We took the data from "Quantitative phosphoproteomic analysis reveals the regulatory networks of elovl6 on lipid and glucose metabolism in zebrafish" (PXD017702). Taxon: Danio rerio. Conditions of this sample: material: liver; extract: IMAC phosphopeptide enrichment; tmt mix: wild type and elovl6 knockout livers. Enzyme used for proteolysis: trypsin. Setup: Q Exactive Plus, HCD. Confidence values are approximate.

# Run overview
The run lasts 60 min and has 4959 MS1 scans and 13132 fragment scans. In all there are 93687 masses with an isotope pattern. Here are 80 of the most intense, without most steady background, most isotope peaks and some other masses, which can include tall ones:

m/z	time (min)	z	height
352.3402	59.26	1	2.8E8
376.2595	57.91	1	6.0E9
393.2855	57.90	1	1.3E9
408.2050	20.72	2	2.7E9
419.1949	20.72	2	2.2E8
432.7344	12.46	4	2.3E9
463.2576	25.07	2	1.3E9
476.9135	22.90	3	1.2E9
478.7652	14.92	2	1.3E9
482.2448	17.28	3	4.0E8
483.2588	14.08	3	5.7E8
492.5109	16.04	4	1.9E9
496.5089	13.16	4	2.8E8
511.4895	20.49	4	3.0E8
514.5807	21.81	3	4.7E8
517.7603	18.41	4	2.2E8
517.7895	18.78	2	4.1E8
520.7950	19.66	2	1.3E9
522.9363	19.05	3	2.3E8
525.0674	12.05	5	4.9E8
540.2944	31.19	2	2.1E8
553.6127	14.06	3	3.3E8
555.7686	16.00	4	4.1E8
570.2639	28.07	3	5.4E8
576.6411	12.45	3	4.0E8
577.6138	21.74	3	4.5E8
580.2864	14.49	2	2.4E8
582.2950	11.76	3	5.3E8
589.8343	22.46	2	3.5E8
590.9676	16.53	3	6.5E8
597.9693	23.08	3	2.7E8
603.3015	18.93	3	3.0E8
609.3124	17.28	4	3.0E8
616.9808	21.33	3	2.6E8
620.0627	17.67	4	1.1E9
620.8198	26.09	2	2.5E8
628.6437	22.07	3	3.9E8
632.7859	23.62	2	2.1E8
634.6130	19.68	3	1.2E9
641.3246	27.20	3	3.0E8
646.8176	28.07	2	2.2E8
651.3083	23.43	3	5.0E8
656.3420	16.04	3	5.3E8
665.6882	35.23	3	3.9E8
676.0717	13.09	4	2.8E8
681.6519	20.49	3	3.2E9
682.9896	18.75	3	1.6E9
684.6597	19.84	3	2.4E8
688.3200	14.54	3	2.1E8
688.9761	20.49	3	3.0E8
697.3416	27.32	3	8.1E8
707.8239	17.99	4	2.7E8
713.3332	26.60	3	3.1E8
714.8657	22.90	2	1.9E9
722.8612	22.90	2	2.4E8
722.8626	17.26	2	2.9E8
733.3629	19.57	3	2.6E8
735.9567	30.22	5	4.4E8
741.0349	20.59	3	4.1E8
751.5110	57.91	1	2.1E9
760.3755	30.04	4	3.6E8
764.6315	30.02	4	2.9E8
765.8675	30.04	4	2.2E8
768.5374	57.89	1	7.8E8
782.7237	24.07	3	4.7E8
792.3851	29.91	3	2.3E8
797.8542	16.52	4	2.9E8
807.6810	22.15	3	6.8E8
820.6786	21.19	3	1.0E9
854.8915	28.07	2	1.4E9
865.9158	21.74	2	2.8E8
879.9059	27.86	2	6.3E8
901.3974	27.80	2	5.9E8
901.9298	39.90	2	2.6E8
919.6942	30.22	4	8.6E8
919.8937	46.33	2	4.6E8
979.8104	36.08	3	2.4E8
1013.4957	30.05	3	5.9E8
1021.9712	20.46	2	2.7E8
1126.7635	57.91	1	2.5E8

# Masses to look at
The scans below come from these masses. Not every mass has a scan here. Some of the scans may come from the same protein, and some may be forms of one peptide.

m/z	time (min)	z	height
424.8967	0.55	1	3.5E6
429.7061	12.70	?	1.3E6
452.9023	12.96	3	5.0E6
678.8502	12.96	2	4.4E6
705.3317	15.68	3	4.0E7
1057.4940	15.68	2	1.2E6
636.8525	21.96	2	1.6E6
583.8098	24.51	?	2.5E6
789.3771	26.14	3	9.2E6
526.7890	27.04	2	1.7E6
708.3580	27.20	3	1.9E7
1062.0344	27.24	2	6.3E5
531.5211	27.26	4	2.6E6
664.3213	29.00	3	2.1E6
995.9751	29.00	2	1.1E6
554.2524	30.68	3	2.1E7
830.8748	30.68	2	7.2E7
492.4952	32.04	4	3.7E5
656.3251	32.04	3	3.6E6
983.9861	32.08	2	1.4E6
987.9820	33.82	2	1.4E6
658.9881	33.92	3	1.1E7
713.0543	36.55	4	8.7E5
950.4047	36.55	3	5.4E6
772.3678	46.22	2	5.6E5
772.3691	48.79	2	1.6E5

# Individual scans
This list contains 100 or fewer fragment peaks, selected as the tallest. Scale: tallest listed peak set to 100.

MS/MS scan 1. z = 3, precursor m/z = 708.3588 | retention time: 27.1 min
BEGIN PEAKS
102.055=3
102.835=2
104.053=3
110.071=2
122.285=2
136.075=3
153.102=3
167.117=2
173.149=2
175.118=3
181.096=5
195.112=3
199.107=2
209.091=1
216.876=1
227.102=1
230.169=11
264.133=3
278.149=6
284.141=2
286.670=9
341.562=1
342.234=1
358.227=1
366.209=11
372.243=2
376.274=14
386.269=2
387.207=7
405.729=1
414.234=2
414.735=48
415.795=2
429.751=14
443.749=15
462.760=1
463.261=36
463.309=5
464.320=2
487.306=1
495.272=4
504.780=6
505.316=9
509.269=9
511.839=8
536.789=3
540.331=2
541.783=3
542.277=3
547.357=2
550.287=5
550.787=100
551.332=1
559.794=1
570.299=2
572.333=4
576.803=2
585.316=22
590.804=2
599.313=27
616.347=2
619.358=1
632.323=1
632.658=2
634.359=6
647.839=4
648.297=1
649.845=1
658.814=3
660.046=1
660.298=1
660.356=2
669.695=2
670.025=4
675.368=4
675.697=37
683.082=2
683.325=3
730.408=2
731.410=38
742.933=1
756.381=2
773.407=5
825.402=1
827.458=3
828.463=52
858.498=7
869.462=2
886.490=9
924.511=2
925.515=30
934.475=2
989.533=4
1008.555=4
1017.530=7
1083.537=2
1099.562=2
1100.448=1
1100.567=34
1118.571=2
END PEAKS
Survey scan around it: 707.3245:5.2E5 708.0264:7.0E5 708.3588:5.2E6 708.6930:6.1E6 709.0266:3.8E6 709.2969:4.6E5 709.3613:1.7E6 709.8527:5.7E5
Fragment matches: y1 +K[TMT6plex] at 376.27 | y2 +E at 505.32 | y3 +E at 634.36 | y4 +P at 731.41 | y4^2 at 366.21 | y5 +P at 828.46 | y5^2 at 414.74 | y6 +P at 925.52 | y6^2 at 463.26 | b1 +[TMT6plex]-R at 386.27 | b3 +AD at 572.33 | b3^2 at 286.67 | b5 +SN at 773.41 | b5^2 at 387.21 | b6 +L at 886.49 | b6^2 at 443.75 | b7 +M at 1017.53 | b7^2 at 509.27 | b9^2 +T[Phospho]P at 648.30 | y2-H2O at 487.31 | y3-H2O at 616.35 | y5-H2O^2 at 405.73 | y7-H3PO4 at 1008.56 | y7-H3PO4^2 at 504.78 | y8-H3PO4^2 at 570.30 | b5-NH3 at 756.38 | b6-NH3 at 869.46 | b8-H3PO4 at 1100.57 | b8-H3PO4^2 at 550.79 | b9-H3PO4^2 at 599.31 | b10-H3PO4^2 at 647.84 | b13-H3PO4^2 at 825.40 | a6 at 858.50 | a7 at 989.53 | p-H3PO4^3 at 675.70 | int PP-CO at 167.12 | int PP at 195.11 | int PE-CO at 199.11 | int PE-H2O at 209.09 | int PE at 227.10 | imm E at 102.06 | imm M at 104.05 | cleaved tag at 230.17
Best candidate: [TMT6plex]-RADSNLMT[Phospho]PPPEEK[TMT6plex], probability 0.99
Protein: Zinc finger CCCH-type-containing 7Bb (zc3h7bb, E7F4T4)

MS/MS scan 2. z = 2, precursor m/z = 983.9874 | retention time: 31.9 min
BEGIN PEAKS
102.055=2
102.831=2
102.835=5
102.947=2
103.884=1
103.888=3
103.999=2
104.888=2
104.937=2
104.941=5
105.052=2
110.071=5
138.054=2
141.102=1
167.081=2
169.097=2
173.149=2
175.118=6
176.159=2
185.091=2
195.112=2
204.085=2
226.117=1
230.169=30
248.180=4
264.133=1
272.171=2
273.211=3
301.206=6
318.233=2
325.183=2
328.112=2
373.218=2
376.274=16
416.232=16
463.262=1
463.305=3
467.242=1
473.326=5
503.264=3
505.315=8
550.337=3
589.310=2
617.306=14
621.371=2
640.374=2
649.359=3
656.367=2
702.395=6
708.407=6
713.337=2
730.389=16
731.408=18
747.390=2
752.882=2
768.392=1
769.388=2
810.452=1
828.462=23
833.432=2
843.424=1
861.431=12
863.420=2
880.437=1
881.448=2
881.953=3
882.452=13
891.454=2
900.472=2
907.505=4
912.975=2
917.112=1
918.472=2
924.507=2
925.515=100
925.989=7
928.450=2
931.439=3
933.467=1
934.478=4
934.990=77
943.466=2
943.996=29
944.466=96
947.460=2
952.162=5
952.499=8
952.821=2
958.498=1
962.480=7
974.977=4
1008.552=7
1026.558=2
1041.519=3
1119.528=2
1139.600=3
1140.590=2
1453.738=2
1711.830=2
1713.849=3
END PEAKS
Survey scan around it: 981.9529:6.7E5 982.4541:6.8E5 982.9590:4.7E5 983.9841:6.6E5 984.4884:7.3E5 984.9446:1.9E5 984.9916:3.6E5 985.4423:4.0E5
Compared with scan 1, the neutral mass is about 156.09 Da lighter. Shared peaks include scan 1's y1, y2, y4, y5, y6 and y6^2. Moved by the same mass: that scan's b3 to 416.23 (b2 here), b5 to 617.31 (b4 here), b6 to 730.39 (b5 here), b7 to 861.43 (b6 here).
Fragment matches: y1 +K[TMT6plex] at 376.27 | y2 +E at 505.32 | y4 +PE at 731.41 | y5 +P at 828.46 | y6 +P at 925.52 | y6^2 at 463.26 | b1 +[TMT6plex]-A at 301.21 | b2 +D at 416.23 | b3 +S at 503.26 | b4 +N at 617.31 | b5 +L at 730.39 | b6 +M at 861.43 | y5-H2O at 810.45 | y6-H2O at 907.51 | y7-H3PO4 at 1008.55 | y8-H3PO4 at 1139.60 | y11-H3PO4 at 1453.74 | b6-H2O at 843.42 | b7-H3PO4 at 944.47 | b8-H3PO4 at 1041.52 | a1 at 273.21 | a4 at 589.31 | a5 at 702.40 | a6 at 833.43 | p-H3PO4^2 at 934.99 | p-H2O^2 at 974.98 | int PP at 195.11 | imm E at 102.06 | cleaved tag at 230.17
Best candidate: [TMT6plex]-ADSNLMT[Phospho]PPPEEK[TMT6plex], probability 0.99
Protein: Zinc finger CCCH-type-containing 7Bb (zc3h7bb, E7F4T4)

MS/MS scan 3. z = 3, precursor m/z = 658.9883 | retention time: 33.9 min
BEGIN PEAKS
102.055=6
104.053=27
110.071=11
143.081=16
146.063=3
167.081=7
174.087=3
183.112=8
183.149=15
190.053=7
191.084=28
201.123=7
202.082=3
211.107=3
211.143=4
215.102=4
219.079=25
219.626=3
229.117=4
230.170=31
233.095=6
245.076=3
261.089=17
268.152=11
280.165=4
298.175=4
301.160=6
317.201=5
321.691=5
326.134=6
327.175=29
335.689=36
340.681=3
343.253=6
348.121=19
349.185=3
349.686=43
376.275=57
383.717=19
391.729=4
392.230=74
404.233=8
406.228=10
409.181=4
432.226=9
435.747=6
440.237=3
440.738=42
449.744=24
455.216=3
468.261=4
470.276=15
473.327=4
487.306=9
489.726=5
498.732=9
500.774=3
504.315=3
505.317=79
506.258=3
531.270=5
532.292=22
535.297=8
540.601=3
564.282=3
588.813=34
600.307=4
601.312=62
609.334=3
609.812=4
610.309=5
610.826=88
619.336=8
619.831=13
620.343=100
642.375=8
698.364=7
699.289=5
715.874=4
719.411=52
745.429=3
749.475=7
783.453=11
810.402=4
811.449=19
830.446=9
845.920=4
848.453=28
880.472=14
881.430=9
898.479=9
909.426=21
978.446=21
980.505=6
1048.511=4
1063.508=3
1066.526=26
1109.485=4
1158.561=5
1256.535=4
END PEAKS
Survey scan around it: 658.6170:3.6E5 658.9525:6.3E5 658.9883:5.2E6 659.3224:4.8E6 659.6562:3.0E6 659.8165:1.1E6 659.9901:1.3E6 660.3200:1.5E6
Fragment matches: y1 +K[TMT6plex] at 376.28 | y2 +E at 505.32 | y3 +D at 620.34 | y4 +V at 719.41 | y5 +E at 848.45 | y7 +SM at 1066.53 | b1 +[TMT6plex]-S at 317.20 | b2 +S at 404.23 | b3 +Q at 532.29 | b4 +S[Phospho] at 699.29 | b6 +PI at 909.43 | b9 +SME at 1256.54 | y2-H2O at 487.31 | y5-H2O at 830.45 | y7-H2O at 1048.51 | b4-H3PO4 at 601.31 | b5-H3PO4 at 698.36 | b6-H3PO4 at 811.45 | b7-H3PO4 at 898.48 | b7-H2O at 978.45 | b8-H2O at 1109.49 | b9-H3PO4 at 1158.56 | a6 at 881.43 | int PIS-H2O at 280.17 | int PIS at 298.18 | int SME at 348.12 | imm E at 102.06 | imm M at 104.05 | cleaved tag at 230.17
Best candidate: [TMT6plex]-SSQS[Phospho]PISMEVDEK[TMT6plex], probability 0.99
Protein: M-phase phosphoprotein 8 (mphosph8, B0S768)

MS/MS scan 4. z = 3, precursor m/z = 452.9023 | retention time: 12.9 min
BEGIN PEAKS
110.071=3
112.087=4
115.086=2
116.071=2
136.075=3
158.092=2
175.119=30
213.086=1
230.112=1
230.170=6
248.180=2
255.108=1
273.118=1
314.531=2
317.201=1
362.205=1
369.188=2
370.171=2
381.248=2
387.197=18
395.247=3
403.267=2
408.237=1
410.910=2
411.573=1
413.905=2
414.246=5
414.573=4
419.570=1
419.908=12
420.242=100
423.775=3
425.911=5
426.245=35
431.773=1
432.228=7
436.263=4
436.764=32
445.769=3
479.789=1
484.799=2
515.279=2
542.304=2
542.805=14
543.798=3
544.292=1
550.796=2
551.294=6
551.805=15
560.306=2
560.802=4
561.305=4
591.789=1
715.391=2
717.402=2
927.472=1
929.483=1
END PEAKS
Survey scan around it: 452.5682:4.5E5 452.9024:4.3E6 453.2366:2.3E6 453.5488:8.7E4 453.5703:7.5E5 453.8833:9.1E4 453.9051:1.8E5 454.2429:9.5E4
Fragment matches: y1 +R at 175.12 | y3 +PD at 387.20 | b1 +[TMT6plex]-S at 317.20 | b2 +D at 432.23 | b3^2 +K[TMT6plex] at 395.25 | b6^2 +T[Phospho]PD at 591.79 | y1-NH3 at 158.09 | y2-NH3 at 273.12 | y3-H2O at 369.19 | y3-NH3 at 370.17 | y5-H3PO4^2 at 414.25 | b4-H3PO4^2 at 436.76 | b6-H3PO4^2 at 542.81 | p-H3PO4^3 at 420.24 | int PD at 213.09 | imm R-NH3 at 112.09 | cleaved tag at 230.17
Best candidate: [TMT6plex]-SDK[TMT6plex]T[Phospho]PDR, probability 0.98
Protein: M-phase phosphoprotein 8 (mphosph8, B0S768)

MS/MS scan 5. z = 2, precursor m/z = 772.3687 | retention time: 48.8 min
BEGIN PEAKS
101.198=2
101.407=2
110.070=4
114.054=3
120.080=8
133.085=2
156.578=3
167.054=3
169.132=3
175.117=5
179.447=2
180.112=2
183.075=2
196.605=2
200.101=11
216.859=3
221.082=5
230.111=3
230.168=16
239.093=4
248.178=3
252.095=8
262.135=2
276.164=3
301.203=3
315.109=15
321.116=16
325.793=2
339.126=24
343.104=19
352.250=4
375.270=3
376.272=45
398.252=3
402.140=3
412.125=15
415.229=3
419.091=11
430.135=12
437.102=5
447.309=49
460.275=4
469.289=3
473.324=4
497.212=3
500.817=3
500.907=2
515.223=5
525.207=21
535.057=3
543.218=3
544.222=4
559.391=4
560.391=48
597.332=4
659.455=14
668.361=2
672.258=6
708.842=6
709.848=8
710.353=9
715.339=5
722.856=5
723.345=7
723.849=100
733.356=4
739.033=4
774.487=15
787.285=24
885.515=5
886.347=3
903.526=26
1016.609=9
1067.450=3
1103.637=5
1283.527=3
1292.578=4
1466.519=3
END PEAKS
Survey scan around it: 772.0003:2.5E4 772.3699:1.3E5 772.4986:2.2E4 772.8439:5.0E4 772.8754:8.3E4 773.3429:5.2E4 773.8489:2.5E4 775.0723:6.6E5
Fragment matches: y1 +K[TMT6plex] at 376.27 | y2 +A at 447.31 | y3 +L at 560.39 | y4 +V at 659.46 | y5 +D at 774.49 | y6 +E at 903.53 | y7 +I at 1016.61 | y8 +S at 1103.64 | b1 +[Acetyl]-A at 114.05 | y6-H2O at 885.52 | b2-H3PO4 at 183.08 | b3-H3PO4 at 343.10 | b4-H3PO4 at 430.14 | b5-H3PO4 at 543.22 | b6-H3PO4 at 672.26 | b7-H3PO4 at 787.29 | b8-H3PO4 at 886.35 | cleaved tag at 230.17
Best candidate: [Acetyl]-AS[Phospho]C[Carbamidomethyl]SIEDVLAK[TMT6plex], probability 0.95
Protein: Ribosome biogenesis regulatory protein (rrs1, Q7SX91)

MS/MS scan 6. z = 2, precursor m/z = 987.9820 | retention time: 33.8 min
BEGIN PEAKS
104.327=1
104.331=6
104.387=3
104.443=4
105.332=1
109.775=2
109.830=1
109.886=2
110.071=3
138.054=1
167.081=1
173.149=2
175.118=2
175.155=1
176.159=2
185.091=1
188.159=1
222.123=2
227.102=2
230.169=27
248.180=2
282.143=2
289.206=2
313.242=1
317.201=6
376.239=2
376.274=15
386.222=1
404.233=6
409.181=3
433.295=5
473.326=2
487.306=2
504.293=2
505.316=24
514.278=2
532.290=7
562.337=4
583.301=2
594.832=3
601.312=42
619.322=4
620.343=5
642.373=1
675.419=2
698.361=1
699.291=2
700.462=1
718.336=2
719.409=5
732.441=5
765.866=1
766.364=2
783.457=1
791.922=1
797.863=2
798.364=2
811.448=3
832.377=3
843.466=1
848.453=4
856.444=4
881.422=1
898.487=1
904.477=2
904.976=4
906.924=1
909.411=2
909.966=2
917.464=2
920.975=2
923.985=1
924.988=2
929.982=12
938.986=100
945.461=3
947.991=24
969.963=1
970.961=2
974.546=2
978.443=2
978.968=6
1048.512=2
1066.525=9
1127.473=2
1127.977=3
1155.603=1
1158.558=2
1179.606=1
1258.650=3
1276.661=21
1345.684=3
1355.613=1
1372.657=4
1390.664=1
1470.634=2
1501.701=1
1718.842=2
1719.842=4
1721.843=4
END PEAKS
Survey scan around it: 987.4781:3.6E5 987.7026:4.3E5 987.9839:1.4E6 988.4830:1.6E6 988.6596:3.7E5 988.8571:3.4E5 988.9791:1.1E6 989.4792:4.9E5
The same neutral mass as scan 3, at another charge and at about the same time. Shared peaks include that scan's b3, b4, y1, y2, y3, y4, y5 and y7.
Fragment matches: y1 +K[TMT6plex] at 376.27 | y2 +E at 505.32 | y3 +D at 620.34 | y4 +V at 719.41 | y5 +E at 848.45 | y7 +SM at 1066.53 | y8 +I at 1179.61 | y9 +P at 1276.66 | b1 +[TMT6plex]-S at 317.20 | b2 +S at 404.23 | b3 +Q at 532.29 | b4 +S[Phospho] at 699.29 | b10 at 1355.61 | b11 +D at 1470.63 | y2-H2O at 487.31 | y7-H2O at 1048.51 | y9-H2O at 1258.65 | y10-H3PO4 at 1345.68 | b2-H2O at 386.22 | b3-H2O at 514.28 | b4-H3PO4 at 601.31 | b5-H3PO4 at 698.36 | b6-H3PO4 at 811.45 | b7-H3PO4 at 898.49 | b7-H2O at 978.44 | b9-H3PO4 at 1158.56 | b11-H3PO4 at 1372.66 | b12-H3PO4 at 1501.70 | a1 at 289.21 | a2 at 376.24 | a3 at 504.29 | p-H3PO4^2 at 938.99 | p-H2O^2 at 978.97 | cleaved tag at 230.17
Best candidate: [TMT6plex]-SSQS[Phospho]PISMEVDEK[TMT6plex], probability 0.99
Protein: M-phase phosphoprotein 8 (mphosph8, B0S768)

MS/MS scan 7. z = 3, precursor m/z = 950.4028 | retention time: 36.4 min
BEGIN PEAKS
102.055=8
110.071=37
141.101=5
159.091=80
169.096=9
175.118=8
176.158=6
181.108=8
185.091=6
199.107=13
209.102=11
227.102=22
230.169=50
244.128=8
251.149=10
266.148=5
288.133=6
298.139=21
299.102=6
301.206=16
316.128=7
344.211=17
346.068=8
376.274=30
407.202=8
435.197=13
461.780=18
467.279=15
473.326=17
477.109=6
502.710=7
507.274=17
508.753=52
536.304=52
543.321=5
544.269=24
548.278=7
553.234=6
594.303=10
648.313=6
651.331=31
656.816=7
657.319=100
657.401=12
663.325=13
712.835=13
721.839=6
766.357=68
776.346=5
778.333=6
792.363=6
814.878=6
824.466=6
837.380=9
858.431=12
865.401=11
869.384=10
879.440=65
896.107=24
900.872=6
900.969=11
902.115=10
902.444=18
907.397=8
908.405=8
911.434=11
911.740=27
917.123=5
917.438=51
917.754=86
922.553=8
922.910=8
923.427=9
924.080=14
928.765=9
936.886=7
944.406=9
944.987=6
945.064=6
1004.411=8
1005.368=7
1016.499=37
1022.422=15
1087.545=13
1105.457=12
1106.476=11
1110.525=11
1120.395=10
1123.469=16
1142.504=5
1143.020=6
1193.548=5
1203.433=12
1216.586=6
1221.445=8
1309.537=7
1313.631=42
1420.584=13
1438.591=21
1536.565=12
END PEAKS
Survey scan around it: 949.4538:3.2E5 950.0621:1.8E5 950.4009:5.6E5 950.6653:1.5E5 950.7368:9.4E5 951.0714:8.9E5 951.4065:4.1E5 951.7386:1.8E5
Fragment matches: y1 +K[TMT6plex] at 376.27 | y2 +C[Carbamidomethyl] at 536.30 | y3 +D at 651.33 | y4 +D at 766.36 | y5 +L at 879.44 | y6 +H at 1016.50 | y6^2 at 508.75 | y7 +A at 1087.55 | y7^2 at 544.27 | y8 +E at 1216.59 | y9 +P at 1313.63 | y9^2 at 657.32 | y10^2 +E at 721.84 | y11^2 +W at 814.88 | y12^2 +T at 865.40 | y13^2 +D at 922.91 | b1 +[TMT6plex]-N at 344.21 | b2 +Y at 507.27 | b3 +S at 594.30 | b6 +S[Phospho]ED at 1005.37 | b7 +D at 1120.40 | b8 +T at 1221.45 | b10 +WE at 1536.57 | y9-H2O^2 at 648.31 | y10-H2O^2 at 712.84 | b4-H3PO4 at 663.33 | b5-H3PO4 at 792.36 | b6-H3PO4 at 907.40 | b7-H3PO4 at 1022.42 | b8-H3PO4 at 1123.47 | b8-H2O at 1203.43 | b9-H3PO4 at 1309.54 | b10-H3PO4 at 1438.59 | b14-H3PO4^2 at 936.89 | p-H2O^3 at 944.41 | int AH-CO at 181.11 | int EP-CO at 199.11 | int AH at 209.10 | int EP at 227.10 | int HL at 251.15 | int TW at 288.13 | int PEA at 298.14 | int WE at 316.13 | int PEAH at 435.20 | int PEAHL at 548.28 | imm E at 102.06 | imm H at 110.07 | imm W at 159.09 | cleaved tag at 230.17 | b6-H3PO4 M+1 at 908.41
Best candidate: [TMT6plex]-NYSS[Phospho]EDDTWEPEAHLDDC[Carbamidomethyl]K[TMT6plex], probability 0.95; [TMT6plex]-NYS[Phospho]SEDDTWEPEAHLDDC[Carbamidomethyl]K[TMT6plex], probability 0.05
Protein: M-phase phosphoprotein 8 (mphosph8, B0S768)

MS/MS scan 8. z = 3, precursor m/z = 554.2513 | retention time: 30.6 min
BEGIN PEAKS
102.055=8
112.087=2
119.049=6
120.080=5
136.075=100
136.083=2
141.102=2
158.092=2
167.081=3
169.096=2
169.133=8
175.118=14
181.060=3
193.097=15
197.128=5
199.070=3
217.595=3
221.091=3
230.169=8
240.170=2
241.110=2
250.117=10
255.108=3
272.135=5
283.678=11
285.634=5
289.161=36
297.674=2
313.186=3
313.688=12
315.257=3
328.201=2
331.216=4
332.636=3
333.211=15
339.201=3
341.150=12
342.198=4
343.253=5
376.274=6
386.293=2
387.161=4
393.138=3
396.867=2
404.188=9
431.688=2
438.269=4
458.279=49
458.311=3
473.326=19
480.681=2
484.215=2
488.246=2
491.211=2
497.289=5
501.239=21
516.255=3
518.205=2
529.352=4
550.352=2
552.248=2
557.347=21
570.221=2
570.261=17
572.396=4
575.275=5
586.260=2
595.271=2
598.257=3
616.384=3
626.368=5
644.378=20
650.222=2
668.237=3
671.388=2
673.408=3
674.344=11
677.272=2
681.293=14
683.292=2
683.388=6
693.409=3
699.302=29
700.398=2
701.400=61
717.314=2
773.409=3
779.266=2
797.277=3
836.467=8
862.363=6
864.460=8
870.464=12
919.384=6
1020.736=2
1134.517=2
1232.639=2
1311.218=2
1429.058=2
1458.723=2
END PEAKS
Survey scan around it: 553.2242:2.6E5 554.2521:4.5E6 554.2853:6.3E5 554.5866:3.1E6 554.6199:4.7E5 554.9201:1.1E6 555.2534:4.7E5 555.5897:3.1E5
Fragment matches: y1 +R at 175.12 | y2 +N at 289.16 | y3 +D at 404.19 | y4 +P at 501.24 | y5 +S[Phospho] at 668.24 | y6 +E at 797.28 | b1 +[TMT6plex]-L at 343.25 | b2 +D at 458.28 | b3 +V at 557.35 | b4 +S at 644.38 | b5 +G at 701.40 | b6 +Y at 864.46 | y1-NH3 at 158.09 | y2-NH3 at 272.14 | y3-NH3 at 387.16 | y4-NH3 at 484.22 | y5-H3PO4 at 570.26 | y5-H2O at 650.22 | y5-H3PO4^2 at 285.63 | y6-H3PO4 at 699.30 | y6-H2O at 779.27 | y7-H3PO4 at 862.36 | y7-H3PO4^2 at 431.69 | y8-H3PO4 at 919.38 | b4-H2O at 626.37 | b5-H2O at 683.39 | a1 at 315.26 | a3 at 529.35 | a4 at 616.38 | a5 at 673.41 | a6 at 836.47 | int GY-CO at 193.10 | int GY at 221.09 | imm E at 102.06 | imm R-NH3 at 112.09 | imm Y at 136.08 | cleaved tag at 230.17
Best candidate: [TMT6plex]-LDVSGYES[Phospho]PDNR, probability 0.99
Protein: Inhibitor of growth protein (ing5a, A5WVS7)

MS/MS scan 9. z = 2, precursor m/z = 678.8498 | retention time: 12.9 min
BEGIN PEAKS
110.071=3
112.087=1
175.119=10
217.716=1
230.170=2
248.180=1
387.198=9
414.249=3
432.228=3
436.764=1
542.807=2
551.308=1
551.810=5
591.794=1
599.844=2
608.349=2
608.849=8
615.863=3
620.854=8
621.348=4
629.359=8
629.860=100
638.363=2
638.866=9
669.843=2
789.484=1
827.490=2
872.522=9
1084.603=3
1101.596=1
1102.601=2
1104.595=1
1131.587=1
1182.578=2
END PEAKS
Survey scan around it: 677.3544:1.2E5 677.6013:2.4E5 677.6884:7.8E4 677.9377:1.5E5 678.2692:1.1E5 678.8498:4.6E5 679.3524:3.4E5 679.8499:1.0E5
The same neutral mass as scan 4, in a different charge state and at about the same time. Recurring here: scan 4's b2, b6^2, y1 and y3.
Fragment matches: y1 +R at 175.12 | y3 +PD at 387.20 | b2 +[TMT6plex]-SD at 432.23 | b3 +K[TMT6plex] at 789.48 | b6 +T[Phospho]PD at 1182.58 | b6^2 at 591.79 | y5-H3PO4 at 827.49 | y5-H3PO4^2 at 414.25 | b4-H3PO4 at 872.52 | b4-H3PO4^2 at 436.76 | b6-H3PO4 at 1084.60 | b6-H3PO4^2 at 542.81 | p-H3PO4^2 at 629.86 | p-H2O^2 at 669.84 | imm R-NH3 at 112.09 | cleaved tag at 230.17
Best candidate: [TMT6plex]-SDK[TMT6plex]T[Phospho]PDR, probability 0.90
Protein: M-phase phosphoprotein 8 (mphosph8, B0S768)

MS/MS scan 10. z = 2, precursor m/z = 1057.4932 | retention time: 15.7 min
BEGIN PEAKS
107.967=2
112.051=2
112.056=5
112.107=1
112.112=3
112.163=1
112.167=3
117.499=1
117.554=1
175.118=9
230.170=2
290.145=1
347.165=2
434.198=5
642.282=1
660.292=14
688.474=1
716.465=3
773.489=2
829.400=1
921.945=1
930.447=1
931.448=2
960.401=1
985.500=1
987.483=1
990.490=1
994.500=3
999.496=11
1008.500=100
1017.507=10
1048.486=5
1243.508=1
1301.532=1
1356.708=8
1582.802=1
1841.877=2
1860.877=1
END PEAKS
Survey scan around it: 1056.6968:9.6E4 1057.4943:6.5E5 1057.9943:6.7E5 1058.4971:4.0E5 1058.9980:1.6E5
Fragment matches: y1 +R at 175.12 | y2 +D at 290.15 | y3 +G at 347.17 | y4 +S at 434.20 | y6 +PE at 660.29 | b2 +[TMT6plex]-EK[TMT6plex] at 716.47 | b3 +G at 773.49 | y6-H2O at 642.28 | y10-H3PO4 at 960.40 | y13-H3PO4 at 1243.51 | y15-H3PO4^2 at 829.40 | b10-H3PO4 at 1356.71 | b12-H3PO4 at 1582.80 | b15-H3PO4 at 1841.88 | a2 at 688.47 | p-H3PO4^2 at 1008.50 | p-H2O^2 at 1048.49 | cleaved tag at 230.17
Best candidate: [TMT6plex]-EK[TMT6plex]GPGESSGS[Phospho]PESGDR, probability 0.90; [TMT6plex]-EK[TMT6plex]GPGES[Phospho]SGSPESGDR, probability 0.05
Protein: Metadherin a (mtdha, A0A2R8QJH1)

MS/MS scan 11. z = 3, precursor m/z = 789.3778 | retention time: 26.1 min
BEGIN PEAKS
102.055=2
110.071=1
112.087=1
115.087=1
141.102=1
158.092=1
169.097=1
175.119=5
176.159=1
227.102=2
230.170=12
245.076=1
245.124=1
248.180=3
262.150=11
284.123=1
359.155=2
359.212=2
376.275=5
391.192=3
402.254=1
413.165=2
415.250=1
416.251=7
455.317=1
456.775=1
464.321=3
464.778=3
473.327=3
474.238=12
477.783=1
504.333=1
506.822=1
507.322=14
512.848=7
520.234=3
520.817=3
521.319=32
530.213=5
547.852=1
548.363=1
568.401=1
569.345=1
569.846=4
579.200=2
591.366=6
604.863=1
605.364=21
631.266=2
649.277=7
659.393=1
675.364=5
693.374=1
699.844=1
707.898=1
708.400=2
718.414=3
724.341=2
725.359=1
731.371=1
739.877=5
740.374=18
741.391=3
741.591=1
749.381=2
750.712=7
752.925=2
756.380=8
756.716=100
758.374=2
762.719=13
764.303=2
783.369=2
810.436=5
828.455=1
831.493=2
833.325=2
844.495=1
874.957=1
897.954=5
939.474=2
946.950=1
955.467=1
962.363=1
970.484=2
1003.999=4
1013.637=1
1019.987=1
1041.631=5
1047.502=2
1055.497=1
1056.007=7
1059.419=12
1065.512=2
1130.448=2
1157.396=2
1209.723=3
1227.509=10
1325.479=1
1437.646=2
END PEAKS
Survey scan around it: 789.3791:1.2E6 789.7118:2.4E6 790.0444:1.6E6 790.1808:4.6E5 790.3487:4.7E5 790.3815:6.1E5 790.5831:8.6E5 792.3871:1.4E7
Fragment matches: y1 +R at 175.12 | y2 +S at 262.15 | y3 +E at 391.19 | y4 +E at 520.23 | y5 +E at 649.28 | y6 +D at 764.30 | y9 +PES[Phospho] at 1157.40 | y9^2 at 579.20 | y11 +PA at 1325.48 | y14^2 +K[TMT6plex]PL at 946.95 | b1 +[TMT6plex]-E at 359.21 | b2 +D at 474.24 | b3 +K[TMT6plex] at 831.49 | b3^2 at 416.25 | b4^2 +P at 464.78 | b5 +L at 1041.63 | b5^2 at 521.32 | b6^2 +P at 569.85 | b7 +A at 1209.72 | b7^2 at 605.36 | b9^2 +PE at 718.41 | y1-NH3 at 158.09 | y2-NH3 at 245.12 | y5-H2O at 631.27 | y7-H3PO4 at 833.33 | y8-H3PO4 at 962.36 | y9-H3PO4 at 1059.42 | y9-H3PO4^2 at 530.21 | y10-H3PO4 at 1130.45 | y11-H3PO4 at 1227.51 | y13-H3PO4 at 1437.65 | y14-H3PO4^2 at 897.95 | y15-H3PO4^2 at 955.47 | b10-H3PO4^2 at 752.93 | b11-H3PO4^2 at 810.44 | b12-H3PO4^2 at 874.96 | b13-H3PO4^2 at 939.47 | b14-H3PO4^2 at 1004.00 | a5 at 1013.64 | p-H3PO4^3 at 756.72 | p-H2O^3 at 783.37 | int PA-CO at 141.10 | int PA at 169.10 | int PE at 227.10 | int DE at 245.08 | int K[TMT6plex]P at 455.32 | int K[TMT6plex]PL at 568.40 | imm E at 102.06 | imm R-NH3 at 112.09 | cleaved tag at 230.17
Best candidate: [TMT6plex]-EDK[TMT6plex]PLPAPES[Phospho]DEEESR, probability 0.99
Protein: M-phase phosphoprotein 8 (mphosph8, B0S768)

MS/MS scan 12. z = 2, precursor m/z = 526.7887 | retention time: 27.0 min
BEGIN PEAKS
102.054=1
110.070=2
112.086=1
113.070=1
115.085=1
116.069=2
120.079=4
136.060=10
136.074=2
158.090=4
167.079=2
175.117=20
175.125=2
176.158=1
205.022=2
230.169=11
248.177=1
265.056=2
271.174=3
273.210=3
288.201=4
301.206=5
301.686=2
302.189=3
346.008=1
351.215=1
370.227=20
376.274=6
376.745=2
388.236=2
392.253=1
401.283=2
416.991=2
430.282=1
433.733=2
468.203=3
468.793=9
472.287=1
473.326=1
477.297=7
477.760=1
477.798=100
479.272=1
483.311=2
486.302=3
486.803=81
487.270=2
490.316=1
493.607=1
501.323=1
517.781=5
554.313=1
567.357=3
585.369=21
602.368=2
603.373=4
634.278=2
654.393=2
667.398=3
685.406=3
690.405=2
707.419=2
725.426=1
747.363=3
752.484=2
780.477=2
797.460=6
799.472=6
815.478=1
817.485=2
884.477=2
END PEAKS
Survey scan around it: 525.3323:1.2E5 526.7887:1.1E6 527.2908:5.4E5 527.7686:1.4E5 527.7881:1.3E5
Fragment matches: y1 +R at 175.12 | y2 +I at 288.20 | y3 +L at 401.28 | y5 +PS at 585.37 | b1 +[TMT6plex]-A at 301.21 | b2 +S[Phospho] at 468.20 | y1-NH3 at 158.09 | y2-NH3 at 271.17 | y5-H2O at 567.36 | y6-H3PO4 at 654.39 | b2-H3PO4 at 370.23 | b4-H3PO4 at 554.31 | b4-H2O at 634.28 | b5-H3PO4 at 667.40 | b5-H2O at 747.36 | b6-H3PO4 at 780.48 | a1 at 273.21 | p-H3PO4^2 at 477.80 | p-H2O^2 at 517.78 | int S[Phospho]P at 265.06 | imm R-NH3 at 112.09 | cleaved tag at 230.17
Best candidate: [TMT6plex]-AS[Phospho]PSLIR, probability 0.75
Protein: Autophagy-related protein 2 homolog B isoform X1 (atg2b, A0AC58HPA7), if the peptide is right

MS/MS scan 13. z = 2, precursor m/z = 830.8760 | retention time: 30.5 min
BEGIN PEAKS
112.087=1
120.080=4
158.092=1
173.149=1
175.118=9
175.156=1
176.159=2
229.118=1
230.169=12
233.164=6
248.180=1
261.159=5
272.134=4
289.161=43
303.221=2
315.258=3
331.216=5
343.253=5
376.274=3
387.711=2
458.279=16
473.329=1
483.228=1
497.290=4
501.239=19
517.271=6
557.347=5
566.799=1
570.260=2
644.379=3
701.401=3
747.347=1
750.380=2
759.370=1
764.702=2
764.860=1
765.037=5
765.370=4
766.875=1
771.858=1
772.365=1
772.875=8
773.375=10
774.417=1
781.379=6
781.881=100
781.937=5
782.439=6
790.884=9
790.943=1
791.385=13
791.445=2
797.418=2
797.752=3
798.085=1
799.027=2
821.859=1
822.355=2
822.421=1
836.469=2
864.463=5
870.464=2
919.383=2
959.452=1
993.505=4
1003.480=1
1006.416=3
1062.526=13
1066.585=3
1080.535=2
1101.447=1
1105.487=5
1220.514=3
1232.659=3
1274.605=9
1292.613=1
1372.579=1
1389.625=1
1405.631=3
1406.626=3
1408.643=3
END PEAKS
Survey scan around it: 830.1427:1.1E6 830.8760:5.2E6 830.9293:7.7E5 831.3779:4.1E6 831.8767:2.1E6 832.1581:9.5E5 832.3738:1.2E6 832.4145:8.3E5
Same neutral mass as scan 8, at another charge and at about the same time. The peaks in common include scan 8's b2, b3, b4, b5, b6, y1, y2 and y4.
Fragment matches: y1 +R at 175.12 | y2 +N at 289.16 | y4 +PD at 501.24 | b1 +[TMT6plex]-L at 343.25 | b2 +D at 458.28 | b3 +V at 557.35 | b4 +S at 644.38 | b5 +G at 701.40 | b6 +Y at 864.46 | b7 +E at 993.51 | b10 +S[Phospho]PD at 1372.58 | y1-NH3 at 158.09 | y2-NH3 at 272.13 | y4-H2O at 483.23 | y5-H3PO4 at 570.26 | y8-H3PO4 at 919.38 | y9-H3PO4 at 1006.42 | y10-H3PO4 at 1105.49 | y11-H3PO4 at 1220.51 | b8-H3PO4 at 1062.53 | b10-H3PO4 at 1274.61 | a1 at 315.26 | a6 at 836.47 | p-H3PO4^2 at 781.88 | p-H2O^2 at 821.86 | p-NH3^2 at 822.36 | imm R-NH3 at 112.09 | cleaved tag at 230.17
Best candidate: [TMT6plex]-LDVSGYES[Phospho]PDNR, probability 0.99
Protein: Inhibitor of growth protein (ing5a, A5WVS7)

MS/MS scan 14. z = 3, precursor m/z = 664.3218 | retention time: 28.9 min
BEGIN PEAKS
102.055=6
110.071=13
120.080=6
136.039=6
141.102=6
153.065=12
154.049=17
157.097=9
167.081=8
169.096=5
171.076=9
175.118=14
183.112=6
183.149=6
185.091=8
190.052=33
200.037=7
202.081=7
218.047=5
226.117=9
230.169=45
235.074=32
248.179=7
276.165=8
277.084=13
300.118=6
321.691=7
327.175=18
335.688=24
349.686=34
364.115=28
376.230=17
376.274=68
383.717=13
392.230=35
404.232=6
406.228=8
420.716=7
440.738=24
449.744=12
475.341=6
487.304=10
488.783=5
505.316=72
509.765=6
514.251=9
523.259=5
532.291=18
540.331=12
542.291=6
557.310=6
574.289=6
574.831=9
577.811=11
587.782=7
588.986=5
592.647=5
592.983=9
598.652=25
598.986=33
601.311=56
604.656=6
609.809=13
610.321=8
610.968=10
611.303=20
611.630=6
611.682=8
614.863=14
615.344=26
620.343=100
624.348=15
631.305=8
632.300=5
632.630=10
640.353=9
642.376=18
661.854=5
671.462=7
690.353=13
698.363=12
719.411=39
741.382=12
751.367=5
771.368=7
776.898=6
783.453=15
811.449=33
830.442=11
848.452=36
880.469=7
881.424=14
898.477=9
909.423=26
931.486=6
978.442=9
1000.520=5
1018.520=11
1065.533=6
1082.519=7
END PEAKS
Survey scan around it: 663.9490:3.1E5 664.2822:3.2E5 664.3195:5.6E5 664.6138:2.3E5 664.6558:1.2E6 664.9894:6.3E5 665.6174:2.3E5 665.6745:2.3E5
Compared with scan 6, this peptide measures about 15.99 Da heavier. Recurring here: scan 6's b2, b3, y1, y2, y3, y4 and y5. Moved by the same mass: that scan's y7 to 1082.52.
Fragment matches: y1 +K[TMT6plex] at 376.27 | y2 +E at 505.32 | y3 +D at 620.34 | y4 +V at 719.41 | y5 +E at 848.45 | y7 +SM[Oxidation] at 1082.52 | b2 +[TMT6plex]-SS at 404.23 | b3 +Q at 532.29 | b6 +S[Phospho]PI at 909.42 | y2-H2O at 487.30 | y5-H2O at 830.44 | y6-CH4SO at 931.49 | y7-CH4SO at 1018.52 | b4-H3PO4 at 601.31 | b5-H3PO4 at 698.36 | b6-H3PO4 at 811.45 | b7-H3PO4 at 898.48 | b7-H2O at 978.44 | a6 at 881.42 | int SM[Oxidation]E at 364.12 | imm E at 102.06 | cleaved tag at 230.17
Best candidate: [TMT6plex]-SSQS[Phospho]PISM[Oxidation]EVDEK[TMT6plex], probability 0.99
Protein: M-phase phosphoprotein 8 (mphosph8, B0S768)

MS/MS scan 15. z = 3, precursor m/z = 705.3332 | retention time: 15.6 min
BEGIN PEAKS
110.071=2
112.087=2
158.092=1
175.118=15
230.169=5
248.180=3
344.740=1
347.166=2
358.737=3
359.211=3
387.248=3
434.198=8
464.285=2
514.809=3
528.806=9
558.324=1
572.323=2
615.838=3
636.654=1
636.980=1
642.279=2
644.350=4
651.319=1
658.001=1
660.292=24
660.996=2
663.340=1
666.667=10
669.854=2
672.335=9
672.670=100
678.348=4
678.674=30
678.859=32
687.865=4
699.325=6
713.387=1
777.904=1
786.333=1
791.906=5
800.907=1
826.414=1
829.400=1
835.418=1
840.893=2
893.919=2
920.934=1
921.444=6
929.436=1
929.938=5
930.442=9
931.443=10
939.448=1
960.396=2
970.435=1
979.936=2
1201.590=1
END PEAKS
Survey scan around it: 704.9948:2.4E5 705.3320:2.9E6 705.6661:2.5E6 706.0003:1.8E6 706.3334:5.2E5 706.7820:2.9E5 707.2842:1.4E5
Same neutral mass as scan 10, at another charge and at about the same time. Recurring here: that scan's y1, y3, y4 and y6.
Fragment matches: y1 +R at 175.12 | y3 +GD at 347.17 | y4 +S at 434.20 | y6 +PE at 660.29 | b1 +[TMT6plex]-E at 359.21 | b2^2 +K[TMT6plex] at 358.74 | b3^2 +G at 387.25 | b5^2 +PG at 464.29 | b6^2 +E at 528.81 | b7^2 +S at 572.32 | b8^2 +S at 615.84 | b9^2 +G at 644.35 | b12^2 +S[Phospho]PE at 840.89 | b15^2 +SGD at 970.44 | y1-NH3 at 158.09 | y6-H2O at 642.28 | y8-H3PO4 at 786.33 | y10-H3PO4 at 960.40 | y15-H3PO4^2 at 829.40 | b10-H3PO4^2 at 678.86 | b12-H3PO4^2 at 791.91 | b13-H3PO4^2 at 835.42 | b15-H3PO4^2 at 921.44 | p-H3PO4^3 at 672.67 | p-H2O^3 at 699.33 | imm R-NH3 at 112.09 | cleaved tag at 230.17
Best candidate: [TMT6plex]-EK[TMT6plex]GPGESSGS[Phospho]PESGDR, probability 0.99
Protein: Metadherin a (mtdha, A0A2R8QJH1)

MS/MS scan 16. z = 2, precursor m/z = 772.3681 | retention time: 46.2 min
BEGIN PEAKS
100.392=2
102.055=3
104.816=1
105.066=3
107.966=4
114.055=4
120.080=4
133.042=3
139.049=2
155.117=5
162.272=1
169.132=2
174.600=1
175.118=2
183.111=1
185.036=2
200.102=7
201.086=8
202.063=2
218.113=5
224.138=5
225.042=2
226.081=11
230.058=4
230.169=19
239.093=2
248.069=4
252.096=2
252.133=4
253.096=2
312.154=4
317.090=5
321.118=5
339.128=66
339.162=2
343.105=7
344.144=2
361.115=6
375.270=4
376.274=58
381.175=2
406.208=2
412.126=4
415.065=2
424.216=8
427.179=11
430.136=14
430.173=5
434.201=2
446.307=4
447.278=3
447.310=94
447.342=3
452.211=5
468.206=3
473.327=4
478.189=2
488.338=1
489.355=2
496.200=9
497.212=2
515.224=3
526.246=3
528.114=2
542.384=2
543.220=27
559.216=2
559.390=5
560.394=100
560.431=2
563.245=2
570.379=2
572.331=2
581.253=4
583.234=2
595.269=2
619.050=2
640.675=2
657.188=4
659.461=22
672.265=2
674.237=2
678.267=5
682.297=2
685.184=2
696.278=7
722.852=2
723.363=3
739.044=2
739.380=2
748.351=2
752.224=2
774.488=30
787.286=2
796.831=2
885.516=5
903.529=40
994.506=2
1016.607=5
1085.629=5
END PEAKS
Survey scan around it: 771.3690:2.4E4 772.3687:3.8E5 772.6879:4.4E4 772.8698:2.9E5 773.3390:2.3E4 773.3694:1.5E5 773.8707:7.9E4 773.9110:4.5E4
The same precursor as scan 5, but 3 min earlier. A modification may sit on another residue here, which would move the fragments between the two sites. Recurring here: that scan's b1, y1, y2, y3, y4, y5, y6 and y7.
Fragment matches: y1 +K[TMT6plex] at 376.27 | y2 +A at 447.31 | y3 +L at 560.39 | y4 +V at 659.46 | y5 +D at 774.49 | y6 +E at 903.53 | y7 +I at 1016.61 | b1 +[Acetyl]-A at 114.06 | b2 +S at 201.09 | b3 +C[Carbamidomethyl] at 361.12 | b4 +S[Phospho] at 528.11 | y3-H2O at 542.38 | y6-H2O at 885.52 | y8-H3PO4 at 1085.63 | b3-H2O at 343.11 | b4-H3PO4 at 430.14 | b5-H3PO4 at 543.22 | b6-H3PO4 at 672.27 | b6-H2O at 752.22 | b7-H3PO4 at 787.29 | int SC[Carbamidomethyl]-H2O at 230.06 | int SC[Carbamidomethyl] at 248.07 | int EDV at 344.14 | int SC[Carbamidomethyl]S[Phospho] at 415.07 | imm E at 102.06 | imm C(cam) at 133.04 | cleaved tag at 230.17
Best candidate: [Acetyl]-ASC[Carbamidomethyl]S[Phospho]IEDVLAK[TMT6plex], probability 0.99
Protein: Ribosome biogenesis regulatory protein (rrs1, Q7SX91)

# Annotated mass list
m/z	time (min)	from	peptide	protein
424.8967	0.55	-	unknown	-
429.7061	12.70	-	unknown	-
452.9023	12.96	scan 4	[TMT6plex]-SDK[TMT6plex]T[Phospho]PDR	mphosph8
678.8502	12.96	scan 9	[TMT6plex]-SDK[TMT6plex]T[Phospho]PDR	mphosph8
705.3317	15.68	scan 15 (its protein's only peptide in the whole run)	[TMT6plex]-EK[TMT6plex]GPGESSGS[Phospho]PESGDR	mtdha (rests on one peptide)
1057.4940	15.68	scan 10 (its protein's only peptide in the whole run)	[TMT6plex]-EK[TMT6plex]GPGESSGS[Phospho]PESGDR (site uncertain)	mtdha (rests on one peptide)
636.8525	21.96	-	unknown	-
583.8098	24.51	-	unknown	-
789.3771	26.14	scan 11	[TMT6plex]-EDK[TMT6plex]PLPAPES[Phospho]DEEESR	mphosph8
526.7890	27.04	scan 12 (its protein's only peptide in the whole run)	[TMT6plex]-AS[Phospho]PSLIR (uncertain)	atg2b, if the peptide is right (rests on one peptide)
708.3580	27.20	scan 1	[TMT6plex]-RADSNLMT[Phospho]PPPEEK[TMT6plex]	zc3h7bb
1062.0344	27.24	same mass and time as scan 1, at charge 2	[TMT6plex]-RADSNLMT[Phospho]PPPEEK[TMT6plex]	zc3h7bb
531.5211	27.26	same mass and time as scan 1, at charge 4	[TMT6plex]-RADSNLMT[Phospho]PPPEEK[TMT6plex]	zc3h7bb
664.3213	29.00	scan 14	[TMT6plex]-SSQS[Phospho]PISM[Oxidation]EVDEK[TMT6plex]	mphosph8
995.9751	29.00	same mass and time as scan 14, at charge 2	[TMT6plex]-SSQS[Phospho]PISM[Oxidation]EVDEK[TMT6plex]	mphosph8
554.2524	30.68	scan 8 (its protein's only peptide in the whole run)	[TMT6plex]-LDVSGYES[Phospho]PDNR	ing5a (rests on one peptide)
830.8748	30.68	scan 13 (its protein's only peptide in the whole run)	[TMT6plex]-LDVSGYES[Phospho]PDNR	ing5a (rests on one peptide)
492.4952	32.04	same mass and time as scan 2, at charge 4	[TMT6plex]-ADSNLMT[Phospho]PPPEEK[TMT6plex]	zc3h7bb
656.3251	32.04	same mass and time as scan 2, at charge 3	[TMT6plex]-ADSNLMT[Phospho]PPPEEK[TMT6plex]	zc3h7bb
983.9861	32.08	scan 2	[TMT6plex]-ADSNLMT[Phospho]PPPEEK[TMT6plex]	zc3h7bb
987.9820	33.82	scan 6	[TMT6plex]-SSQS[Phospho]PISMEVDEK[TMT6plex]	mphosph8
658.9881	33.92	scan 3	[TMT6plex]-SSQS[Phospho]PISMEVDEK[TMT6plex]	mphosph8
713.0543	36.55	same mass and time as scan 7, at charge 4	[TMT6plex]-NYSS[Phospho]EDDTWEPEAHLDDC[Carbamidomethyl]K[TMT6plex] (site uncertain)	mphosph8
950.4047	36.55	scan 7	[TMT6plex]-NYSS[Phospho]EDDTWEPEAHLDDC[Carbamidomethyl]K[TMT6plex] (site uncertain)	mphosph8
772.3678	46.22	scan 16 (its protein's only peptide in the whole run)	[Acetyl]-ASC[Carbamidomethyl]S[Phospho]IEDVLAK[TMT6plex]	rrs1 (rests on one peptide)
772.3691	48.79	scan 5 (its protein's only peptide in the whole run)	[Acetyl]-AS[Phospho]C[Carbamidomethyl]SIEDVLAK[TMT6plex]	rrs1 (rests on one peptide)

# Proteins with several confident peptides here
- Scans 1 and 2: 2 peptides of Zinc finger CCCH-type-containing 7Bb (zc3h7bb, E7F4T4). These scans cover residues 867-880 of its 904 residues.
- Scans 3, 4, 6, 7, 9, 11 and 14: 4 peptides of M-phase phosphoprotein 8 (mphosph8, B0S768). These scans cover residues 44-62, 143-158, 456-468 and 608-614 of its 946 residues.